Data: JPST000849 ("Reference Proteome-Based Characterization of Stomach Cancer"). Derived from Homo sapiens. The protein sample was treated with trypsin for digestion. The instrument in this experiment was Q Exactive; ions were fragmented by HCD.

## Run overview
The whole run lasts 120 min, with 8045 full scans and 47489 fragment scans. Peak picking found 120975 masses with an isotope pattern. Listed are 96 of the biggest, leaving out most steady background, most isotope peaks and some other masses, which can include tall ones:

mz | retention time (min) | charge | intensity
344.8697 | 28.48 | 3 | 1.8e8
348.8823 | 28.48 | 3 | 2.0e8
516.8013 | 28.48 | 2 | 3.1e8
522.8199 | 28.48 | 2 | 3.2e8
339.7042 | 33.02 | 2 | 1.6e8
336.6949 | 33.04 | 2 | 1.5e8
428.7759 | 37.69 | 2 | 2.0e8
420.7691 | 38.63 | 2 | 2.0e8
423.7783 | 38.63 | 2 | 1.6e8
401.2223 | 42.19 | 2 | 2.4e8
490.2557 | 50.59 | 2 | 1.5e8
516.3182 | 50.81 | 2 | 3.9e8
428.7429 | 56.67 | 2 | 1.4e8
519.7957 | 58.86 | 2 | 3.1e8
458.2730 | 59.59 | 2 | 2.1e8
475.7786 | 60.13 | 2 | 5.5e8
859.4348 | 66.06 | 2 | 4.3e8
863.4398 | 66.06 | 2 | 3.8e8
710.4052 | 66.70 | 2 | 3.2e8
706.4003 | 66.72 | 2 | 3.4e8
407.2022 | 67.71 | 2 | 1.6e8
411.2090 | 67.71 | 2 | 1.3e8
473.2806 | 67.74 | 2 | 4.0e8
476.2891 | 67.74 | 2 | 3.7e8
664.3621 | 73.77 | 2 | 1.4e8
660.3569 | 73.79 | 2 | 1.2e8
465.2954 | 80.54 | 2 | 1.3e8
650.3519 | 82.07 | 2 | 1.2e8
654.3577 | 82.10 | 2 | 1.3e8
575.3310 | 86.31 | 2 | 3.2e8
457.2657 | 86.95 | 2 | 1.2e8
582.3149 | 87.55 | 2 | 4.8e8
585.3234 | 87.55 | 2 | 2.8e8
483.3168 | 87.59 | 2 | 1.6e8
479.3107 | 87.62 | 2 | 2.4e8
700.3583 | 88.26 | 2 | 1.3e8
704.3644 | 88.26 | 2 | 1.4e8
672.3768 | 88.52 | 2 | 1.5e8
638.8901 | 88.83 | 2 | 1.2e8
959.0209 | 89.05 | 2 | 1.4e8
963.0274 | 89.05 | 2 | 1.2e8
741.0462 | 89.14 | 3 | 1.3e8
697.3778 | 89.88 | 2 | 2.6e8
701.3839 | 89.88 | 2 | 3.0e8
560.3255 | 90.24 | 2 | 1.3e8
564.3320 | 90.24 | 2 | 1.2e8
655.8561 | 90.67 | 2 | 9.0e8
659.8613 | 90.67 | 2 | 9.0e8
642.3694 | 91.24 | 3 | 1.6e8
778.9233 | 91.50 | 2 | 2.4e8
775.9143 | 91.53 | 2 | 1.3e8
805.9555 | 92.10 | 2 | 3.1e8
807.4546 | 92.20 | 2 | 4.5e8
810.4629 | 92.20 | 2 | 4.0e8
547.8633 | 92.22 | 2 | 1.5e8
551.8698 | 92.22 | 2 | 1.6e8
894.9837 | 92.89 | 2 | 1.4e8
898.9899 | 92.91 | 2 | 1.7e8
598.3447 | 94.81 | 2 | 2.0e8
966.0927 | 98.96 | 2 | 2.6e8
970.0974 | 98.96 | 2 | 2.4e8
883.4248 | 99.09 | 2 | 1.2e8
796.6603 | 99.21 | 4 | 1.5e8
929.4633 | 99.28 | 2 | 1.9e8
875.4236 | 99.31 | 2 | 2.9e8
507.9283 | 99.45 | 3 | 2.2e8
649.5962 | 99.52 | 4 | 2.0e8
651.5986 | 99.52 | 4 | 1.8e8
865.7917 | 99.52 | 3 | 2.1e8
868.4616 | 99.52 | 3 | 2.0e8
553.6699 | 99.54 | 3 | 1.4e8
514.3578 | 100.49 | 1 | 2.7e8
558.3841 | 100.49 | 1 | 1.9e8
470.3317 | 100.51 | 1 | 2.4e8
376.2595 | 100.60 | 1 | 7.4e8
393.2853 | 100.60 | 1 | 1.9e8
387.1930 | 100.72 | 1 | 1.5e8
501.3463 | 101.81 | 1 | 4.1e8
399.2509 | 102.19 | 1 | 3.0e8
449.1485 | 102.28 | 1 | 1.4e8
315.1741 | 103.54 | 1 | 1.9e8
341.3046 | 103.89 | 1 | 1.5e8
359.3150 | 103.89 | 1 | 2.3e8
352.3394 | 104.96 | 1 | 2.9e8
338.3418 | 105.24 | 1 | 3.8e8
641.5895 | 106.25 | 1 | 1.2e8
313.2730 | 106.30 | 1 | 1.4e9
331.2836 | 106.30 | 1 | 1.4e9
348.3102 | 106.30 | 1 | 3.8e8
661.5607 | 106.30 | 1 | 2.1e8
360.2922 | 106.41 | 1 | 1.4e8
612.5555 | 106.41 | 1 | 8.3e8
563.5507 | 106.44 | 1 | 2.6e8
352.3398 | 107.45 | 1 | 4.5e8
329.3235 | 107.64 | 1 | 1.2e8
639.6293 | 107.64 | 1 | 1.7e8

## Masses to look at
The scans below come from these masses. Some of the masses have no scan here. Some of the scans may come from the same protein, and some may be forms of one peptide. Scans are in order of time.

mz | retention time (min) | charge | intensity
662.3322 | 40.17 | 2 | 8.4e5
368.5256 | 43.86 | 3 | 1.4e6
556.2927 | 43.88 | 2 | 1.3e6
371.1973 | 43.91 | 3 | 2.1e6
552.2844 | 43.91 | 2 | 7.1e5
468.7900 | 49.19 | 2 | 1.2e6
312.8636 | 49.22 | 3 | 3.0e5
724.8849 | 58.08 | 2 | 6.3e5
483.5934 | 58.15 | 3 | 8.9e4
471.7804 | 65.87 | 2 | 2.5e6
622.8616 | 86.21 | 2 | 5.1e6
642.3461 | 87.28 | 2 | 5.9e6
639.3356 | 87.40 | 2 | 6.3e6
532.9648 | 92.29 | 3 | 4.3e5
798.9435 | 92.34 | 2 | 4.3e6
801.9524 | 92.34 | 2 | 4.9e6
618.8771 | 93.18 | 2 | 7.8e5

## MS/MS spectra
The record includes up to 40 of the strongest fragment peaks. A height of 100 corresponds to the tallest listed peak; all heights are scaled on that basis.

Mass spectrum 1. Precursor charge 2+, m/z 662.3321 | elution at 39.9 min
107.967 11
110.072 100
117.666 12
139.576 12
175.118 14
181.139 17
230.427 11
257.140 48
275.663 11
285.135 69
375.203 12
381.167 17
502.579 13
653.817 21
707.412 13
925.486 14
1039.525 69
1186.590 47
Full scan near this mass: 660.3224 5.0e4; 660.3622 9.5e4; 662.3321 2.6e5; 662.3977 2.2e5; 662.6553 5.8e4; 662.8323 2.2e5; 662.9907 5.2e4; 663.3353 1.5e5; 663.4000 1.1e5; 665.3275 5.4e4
Putative peptide: HFNSMSGPATLR(+6) (0.90)
Peak labels:
immonium H 110.072
y1 181.139
a2 257.140
b2 285.135
b3-H2O 381.167
precursor-NH3(2+) 653.817
y7 707.412
y9 925.486
y10 1039.525
y11 1186.590

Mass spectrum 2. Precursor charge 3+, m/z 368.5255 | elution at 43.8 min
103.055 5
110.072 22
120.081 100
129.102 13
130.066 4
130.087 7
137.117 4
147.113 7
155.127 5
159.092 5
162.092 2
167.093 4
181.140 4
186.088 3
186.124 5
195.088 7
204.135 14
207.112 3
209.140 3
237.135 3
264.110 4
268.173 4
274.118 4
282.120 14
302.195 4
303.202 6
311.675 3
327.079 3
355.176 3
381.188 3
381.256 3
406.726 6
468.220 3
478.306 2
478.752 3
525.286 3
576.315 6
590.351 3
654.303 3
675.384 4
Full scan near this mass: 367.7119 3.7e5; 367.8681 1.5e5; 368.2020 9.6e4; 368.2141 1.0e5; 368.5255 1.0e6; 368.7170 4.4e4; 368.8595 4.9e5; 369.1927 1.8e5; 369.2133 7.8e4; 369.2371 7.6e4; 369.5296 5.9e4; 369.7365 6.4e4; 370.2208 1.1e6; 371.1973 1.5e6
Putative peptide: FSGHVSWVGK (0.99)
Peak labels:
immonium H 110.072
immonium F 120.081
y1-H2O 129.102
y1-NH3 130.087
y1 147.113
immonium W 159.092
internal-GH-CO 167.093
y2-H2O 186.124
internal-GH 195.088
y2 204.135
a2 207.112
internal-HV-CO 209.140
internal-HV 237.135
internal-SGH-H2O 264.110
b3-H2O 274.118
internal-SGH 282.120
y3 303.202
internal-SGHV 381.188
y7(2+) 406.726
y9(2+) 478.752
y5 576.315
y6 675.384

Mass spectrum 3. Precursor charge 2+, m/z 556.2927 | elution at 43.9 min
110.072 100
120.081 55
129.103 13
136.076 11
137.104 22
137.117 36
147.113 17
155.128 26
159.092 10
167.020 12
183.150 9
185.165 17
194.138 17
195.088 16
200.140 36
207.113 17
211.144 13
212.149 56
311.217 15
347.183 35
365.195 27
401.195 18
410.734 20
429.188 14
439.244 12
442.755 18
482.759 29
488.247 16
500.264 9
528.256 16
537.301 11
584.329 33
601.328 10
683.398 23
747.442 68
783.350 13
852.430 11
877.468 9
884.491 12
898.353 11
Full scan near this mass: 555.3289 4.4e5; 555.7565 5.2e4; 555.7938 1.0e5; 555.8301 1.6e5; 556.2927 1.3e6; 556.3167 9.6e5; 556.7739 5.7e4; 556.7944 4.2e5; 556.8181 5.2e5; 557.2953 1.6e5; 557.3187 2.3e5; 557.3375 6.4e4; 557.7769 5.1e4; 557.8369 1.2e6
Compared with scan 2, this peptide measures about 8.02 Da heavier. Shifted by that mass: that scan's y1 to 155.128, y2 to 212.149, y3 to 311.217, y5 to 584.329, y6 to 683.398.
Putative peptide: FSGHVSWVGK(+8) (0.99)
Peak labels:
immonium H 110.072
immonium F 120.081
y1-H2O 137.117
y1 155.128
immonium W 159.092
y2-H2O 194.138
internal-GH 195.088
a2 207.113
y2 212.149
y3 311.217
b7(2+) 401.195
y7(2+) 410.734
b4 429.188
y8(2+) 439.244
y9(2+) 482.759
a5 500.264
b5 528.256
y5 584.329
y6 683.398
b7-H2O 783.350
y8 877.468

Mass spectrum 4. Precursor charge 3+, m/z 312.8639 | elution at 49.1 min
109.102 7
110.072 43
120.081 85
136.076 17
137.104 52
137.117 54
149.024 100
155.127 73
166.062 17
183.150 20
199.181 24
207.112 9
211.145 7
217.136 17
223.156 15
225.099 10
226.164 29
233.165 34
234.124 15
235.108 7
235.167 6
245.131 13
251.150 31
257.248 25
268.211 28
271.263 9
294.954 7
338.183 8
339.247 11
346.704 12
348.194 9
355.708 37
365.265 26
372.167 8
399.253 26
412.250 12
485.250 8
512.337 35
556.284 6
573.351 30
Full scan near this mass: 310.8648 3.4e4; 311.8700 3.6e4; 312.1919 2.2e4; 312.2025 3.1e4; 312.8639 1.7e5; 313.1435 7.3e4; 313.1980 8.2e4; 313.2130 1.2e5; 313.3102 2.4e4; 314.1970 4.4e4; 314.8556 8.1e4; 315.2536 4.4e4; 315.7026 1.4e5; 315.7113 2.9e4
Putative peptide: LLHSFLAK(+8) (0.99)
Peak labels:
immonium H 110.072
immonium F 120.081
y1-H2O 137.117
y1 155.127
a2 199.181
y2 226.164
internal-LHS 338.183
y3 339.247
y6-H2O(2+) 346.704
internal-SFL 348.194
y6(2+) 355.708
internal-HSF 372.167
y7(2+) 412.250
internal-LHSF 485.250
y5 573.351

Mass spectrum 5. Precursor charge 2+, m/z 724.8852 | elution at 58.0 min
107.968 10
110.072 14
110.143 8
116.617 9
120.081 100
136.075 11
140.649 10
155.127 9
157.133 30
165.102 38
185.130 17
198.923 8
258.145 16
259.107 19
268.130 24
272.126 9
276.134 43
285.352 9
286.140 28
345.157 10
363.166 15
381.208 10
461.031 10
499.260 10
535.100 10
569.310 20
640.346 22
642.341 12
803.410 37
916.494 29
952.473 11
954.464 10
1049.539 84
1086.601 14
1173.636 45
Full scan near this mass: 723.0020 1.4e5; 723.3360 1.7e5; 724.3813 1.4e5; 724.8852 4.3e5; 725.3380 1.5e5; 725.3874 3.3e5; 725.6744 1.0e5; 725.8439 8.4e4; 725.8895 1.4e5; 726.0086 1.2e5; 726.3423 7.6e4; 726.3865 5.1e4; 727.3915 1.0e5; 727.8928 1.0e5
Putative peptide: FQSAVLYAAQQSK(+8) (0.99)
Peak labels:
immonium F 120.081
immonium Y 136.075
y1 155.127
internal-SAV 258.145
b2-NH3 259.107
b2 276.134
b3-H2O 345.157
b3 363.166
y5 569.310
y6 640.346
y12-H2O(2+) 642.341
y7 803.410
y8 916.494
y10 1086.601
y11 1173.636

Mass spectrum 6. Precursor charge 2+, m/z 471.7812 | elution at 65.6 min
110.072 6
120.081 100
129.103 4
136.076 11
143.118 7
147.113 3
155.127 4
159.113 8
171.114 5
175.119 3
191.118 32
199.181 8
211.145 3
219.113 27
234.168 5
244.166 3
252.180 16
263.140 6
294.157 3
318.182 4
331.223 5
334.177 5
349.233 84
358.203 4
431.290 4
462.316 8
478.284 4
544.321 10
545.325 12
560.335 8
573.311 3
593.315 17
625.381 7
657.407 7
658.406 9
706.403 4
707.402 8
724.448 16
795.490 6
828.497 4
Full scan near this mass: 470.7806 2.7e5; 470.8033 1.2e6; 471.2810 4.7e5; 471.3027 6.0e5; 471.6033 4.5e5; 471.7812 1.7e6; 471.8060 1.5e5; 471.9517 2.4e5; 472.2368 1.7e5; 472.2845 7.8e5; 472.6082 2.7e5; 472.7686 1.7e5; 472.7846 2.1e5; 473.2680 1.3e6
Putative peptide: FAVYLPPK(+8) (0.99)
Peak labels:
immonium F 120.081
immonium Y 136.076
internal-AV-CO 143.118
y1 155.127
internal-AV 171.114
a2 191.118
internal-LP 211.145
b2 219.113
y2-H2O 234.168
y2 252.180
internal-VY 263.140
b3 318.182
y3-H2O 331.223
internal-AVY 334.177
y3 349.233
y4 462.316
y5 625.381
y6 724.448
y7 795.490

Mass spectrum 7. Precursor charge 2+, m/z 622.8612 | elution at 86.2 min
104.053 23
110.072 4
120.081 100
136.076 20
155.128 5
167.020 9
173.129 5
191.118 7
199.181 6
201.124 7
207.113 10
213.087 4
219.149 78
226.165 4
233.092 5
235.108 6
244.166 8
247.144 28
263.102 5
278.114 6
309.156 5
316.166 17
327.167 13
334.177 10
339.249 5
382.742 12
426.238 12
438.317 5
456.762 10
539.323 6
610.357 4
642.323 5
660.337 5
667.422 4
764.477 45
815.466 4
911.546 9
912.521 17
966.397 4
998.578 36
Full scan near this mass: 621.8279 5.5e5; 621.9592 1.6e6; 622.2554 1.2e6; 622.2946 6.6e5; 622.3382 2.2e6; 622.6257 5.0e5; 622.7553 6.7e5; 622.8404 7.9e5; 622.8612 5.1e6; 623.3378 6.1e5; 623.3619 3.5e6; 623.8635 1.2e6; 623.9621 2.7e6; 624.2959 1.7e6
Putative peptide: FVSFPTQVLAK(+8) (0.99)
Peak labels:
immonium F 120.081
y1 155.128
internal-SF-CO 207.113
a2 219.149
y2 226.165
internal-SF 235.108
b2 247.144
internal-PTQ-H2O 309.156
b3-H2O 316.166
internal-PTQ 327.167
b3 334.177
y3 339.249
y7(2+) 382.742
internal-PTQV 426.238
y4 438.317
internal-PTQVL 539.323
internal-PTQVLA 610.357
y6 667.422
y7 764.477
y8 911.546
y9 998.578

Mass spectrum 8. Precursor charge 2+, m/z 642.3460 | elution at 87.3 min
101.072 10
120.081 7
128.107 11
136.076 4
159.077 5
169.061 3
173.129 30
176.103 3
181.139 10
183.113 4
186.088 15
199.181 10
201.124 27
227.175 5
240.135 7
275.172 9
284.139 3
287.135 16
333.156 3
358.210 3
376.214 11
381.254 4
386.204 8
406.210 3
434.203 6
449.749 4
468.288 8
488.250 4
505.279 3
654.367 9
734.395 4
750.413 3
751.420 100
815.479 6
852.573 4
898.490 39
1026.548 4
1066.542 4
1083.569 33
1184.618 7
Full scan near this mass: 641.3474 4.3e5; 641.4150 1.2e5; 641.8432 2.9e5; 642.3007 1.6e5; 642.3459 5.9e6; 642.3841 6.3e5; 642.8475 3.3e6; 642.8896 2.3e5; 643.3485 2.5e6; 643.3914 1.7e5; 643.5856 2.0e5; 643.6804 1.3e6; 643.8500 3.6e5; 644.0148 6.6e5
Putative peptide: VTGQFPWSSLR(+6) (0.99)
Peak labels:
immonium Q 101.072
immonium F 120.081
internal-TG 159.077
a2 173.129
y1 181.139
b2-H2O 183.113
internal-GQ 186.088
b2 201.124
b3-H2O 240.135
internal-PW 284.139
internal-TGQ 287.135
internal-GQF 333.156
a4 358.210
y6(2+) 376.214
y3 381.254
b4 386.204
internal-TGQF 434.203
y7(2+) 449.749
y4 468.288
y5 654.367
y6-NH3 734.395
y6 751.420
y7 898.490
y8 1026.548
y9-NH3 1066.542
y9 1083.569
y10 1184.618

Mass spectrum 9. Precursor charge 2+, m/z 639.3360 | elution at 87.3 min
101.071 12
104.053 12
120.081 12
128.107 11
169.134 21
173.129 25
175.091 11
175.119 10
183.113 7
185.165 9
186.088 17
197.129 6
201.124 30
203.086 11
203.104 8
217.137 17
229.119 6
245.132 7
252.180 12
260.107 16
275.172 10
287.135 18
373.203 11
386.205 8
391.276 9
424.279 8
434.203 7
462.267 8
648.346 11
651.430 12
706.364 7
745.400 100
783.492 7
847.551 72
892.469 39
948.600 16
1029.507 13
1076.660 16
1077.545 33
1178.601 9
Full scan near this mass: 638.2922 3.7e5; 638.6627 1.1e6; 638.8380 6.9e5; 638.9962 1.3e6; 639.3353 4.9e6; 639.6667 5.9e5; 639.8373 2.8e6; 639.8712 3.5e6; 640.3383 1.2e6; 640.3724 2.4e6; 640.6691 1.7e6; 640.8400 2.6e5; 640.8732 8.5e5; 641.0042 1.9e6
Relative to scan 8, this peptide measures about 6.02 Da lighter. The peaks in common include that scan's b2 and b4. Shifted by that mass, divided by the ion's charge: scan 8's y1 to 175.119, y4 to 462.267, y5 to 648.346, y6 to 745.400, y6(2+) to 373.203.
Putative peptide: VTGQFPWSSLR (0.99)
Peak labels:
immonium Q 101.071
immonium F 120.081
a2 173.129
y1 175.119
b2-H2O 183.113
internal-GQ 186.088
b2 201.124
internal-TGQ 287.135
y6(2+) 373.203
b4 386.205
internal-TGQF 434.203
y4 462.267
y5 648.346
y6 745.400
y7 892.469
y9 1077.545
y10 1178.601

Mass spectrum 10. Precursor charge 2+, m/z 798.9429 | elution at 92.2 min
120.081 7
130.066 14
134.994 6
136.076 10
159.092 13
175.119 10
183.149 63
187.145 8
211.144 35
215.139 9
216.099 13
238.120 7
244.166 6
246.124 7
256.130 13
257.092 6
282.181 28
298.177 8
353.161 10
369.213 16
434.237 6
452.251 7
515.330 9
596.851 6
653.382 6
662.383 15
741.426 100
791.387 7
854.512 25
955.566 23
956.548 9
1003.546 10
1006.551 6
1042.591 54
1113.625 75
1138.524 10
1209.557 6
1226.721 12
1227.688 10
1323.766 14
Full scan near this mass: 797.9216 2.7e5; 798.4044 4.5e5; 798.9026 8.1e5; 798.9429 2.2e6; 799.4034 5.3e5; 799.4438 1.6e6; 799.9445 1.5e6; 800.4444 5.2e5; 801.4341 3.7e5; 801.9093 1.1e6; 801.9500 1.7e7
Putative peptide: WSPIASTLPELVQR (0.99)
Peak labels:
immonium W 159.092
y1 175.119
internal-PI-CO 183.149
internal-TL-CO 187.145
internal-PI 211.144
internal-TL 215.139
a2 246.124
internal-PIA 282.181
internal-SPI 298.177
b3-H2O 353.161
internal-SPIA 369.213
y4 515.330
y12-H2O(2+) 653.382
y12(2+) 662.383
y6 741.426
y7 854.512
y8 955.566
y9 1042.591
y10 1113.625
y11 1226.721
y12 1323.766

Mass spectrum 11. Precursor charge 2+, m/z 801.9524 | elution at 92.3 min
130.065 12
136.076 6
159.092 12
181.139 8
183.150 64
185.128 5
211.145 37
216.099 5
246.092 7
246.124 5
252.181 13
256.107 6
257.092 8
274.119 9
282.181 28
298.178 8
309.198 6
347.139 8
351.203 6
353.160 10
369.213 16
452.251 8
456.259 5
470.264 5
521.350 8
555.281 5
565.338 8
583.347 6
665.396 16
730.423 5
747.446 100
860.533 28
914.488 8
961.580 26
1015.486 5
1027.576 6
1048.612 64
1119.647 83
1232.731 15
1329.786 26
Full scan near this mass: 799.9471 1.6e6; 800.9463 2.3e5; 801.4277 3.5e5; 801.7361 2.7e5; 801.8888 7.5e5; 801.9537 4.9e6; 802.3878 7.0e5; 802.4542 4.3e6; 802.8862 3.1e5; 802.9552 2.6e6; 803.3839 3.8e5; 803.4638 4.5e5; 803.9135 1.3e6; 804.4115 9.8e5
Compared with scan 10, this peptide measures about 6.02 Da heavier. Moved by the same mass: that scan's y1 to 181.139, y4 to 521.350, y6 to 747.446, y7 to 860.533, y8 to 961.580.
Putative peptide: WSPIASTLPELVQR(+6) (0.99)
Peak labels:
immonium W 159.092
y1 181.139
internal-PI-CO 183.150
internal-IA 185.128
internal-PI 211.145
a2 246.124
b2-H2O 256.107
b2 274.119
internal-PIA 282.181
internal-SPI 298.178
y2 309.198
b3-H2O 353.160
internal-SPIA 369.213
internal-ELVQ 470.264
y4 521.350
internal-PIASTL 583.347
y12(2+) 665.396
y6-NH3 730.423
y6 747.446
y7 860.533
y8 961.580
y9 1048.612
y10 1119.647
y11 1232.731
y12 1329.786

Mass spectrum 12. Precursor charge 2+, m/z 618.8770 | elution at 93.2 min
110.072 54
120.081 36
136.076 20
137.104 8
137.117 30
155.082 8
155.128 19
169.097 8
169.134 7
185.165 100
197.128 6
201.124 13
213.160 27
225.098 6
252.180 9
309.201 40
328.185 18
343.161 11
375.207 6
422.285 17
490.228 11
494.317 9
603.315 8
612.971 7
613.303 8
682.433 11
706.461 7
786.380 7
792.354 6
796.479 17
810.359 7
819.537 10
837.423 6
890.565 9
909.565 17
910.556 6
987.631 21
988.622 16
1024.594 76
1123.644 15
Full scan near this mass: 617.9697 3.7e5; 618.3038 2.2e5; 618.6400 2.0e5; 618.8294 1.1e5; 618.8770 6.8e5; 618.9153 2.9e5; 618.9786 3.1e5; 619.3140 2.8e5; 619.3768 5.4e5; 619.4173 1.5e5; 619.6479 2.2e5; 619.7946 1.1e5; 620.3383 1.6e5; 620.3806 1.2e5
Putative peptide: IVDLNFLIGPK(+8) (0.99)
Peak labels:
immonium F 120.081
y1-H2O 137.117
internal-GP 155.082
y1 155.128
a2 185.165
b2 213.160
y2 252.180
y3 309.201
b3 328.185
internal-DLN 343.161
y4 422.285
internal-DLNF 490.228
y6 682.433
y7 796.479
y8 909.565
y9 1024.594
y10 1123.644

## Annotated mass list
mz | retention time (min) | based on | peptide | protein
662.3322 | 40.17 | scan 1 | HFNSMSGPATLR(+6) | ACOT9
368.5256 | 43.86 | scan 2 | FSGHVSWVGK | ACOT9
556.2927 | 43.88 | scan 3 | FSGHVSWVGK(+8) | ACOT9
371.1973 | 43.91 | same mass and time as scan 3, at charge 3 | FSGHVSWVGK(+8) | ACOT9
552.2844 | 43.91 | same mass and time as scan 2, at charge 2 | FSGHVSWVGK | ACOT9
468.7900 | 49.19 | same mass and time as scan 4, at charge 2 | LLHSFLAK(+8) | ACOT9
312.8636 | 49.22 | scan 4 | LLHSFLAK(+8) | ACOT9
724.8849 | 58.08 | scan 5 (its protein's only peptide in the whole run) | FQSAVLYAAQQSK(+8) | MANBA (rests on one peptide)
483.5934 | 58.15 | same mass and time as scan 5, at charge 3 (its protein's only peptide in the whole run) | FQSAVLYAAQQSK(+8) | MANBA (rests on one peptide)
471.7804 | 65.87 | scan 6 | FAVYLPPK(+8) | ESD
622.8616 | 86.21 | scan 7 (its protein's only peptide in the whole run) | FVSFPTQVLAK(+8) | SLC35B2 (rests on one peptide)
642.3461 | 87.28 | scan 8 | VTGQFPWSSLR(+6) | SAMM50
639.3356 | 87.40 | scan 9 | VTGQFPWSSLR | SAMM50
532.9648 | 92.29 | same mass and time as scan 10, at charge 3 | WSPIASTLPELVQR | DCTN2
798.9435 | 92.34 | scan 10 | WSPIASTLPELVQR | DCTN2
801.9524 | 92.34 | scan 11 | WSPIASTLPELVQR(+6) | DCTN2
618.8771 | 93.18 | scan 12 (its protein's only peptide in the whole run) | IVDLNFLIGPK(+8) | ERCC3 (rests on one peptide)

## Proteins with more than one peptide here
- Scans 1, 2, 3 and 4: 3 peptides of Acyl-coenzyme A thioesterase 9, mitochondrial (ACOT9, Q9Y305). These scans cover residues 66-73, 167-176 and 421-432 of its 439 residues.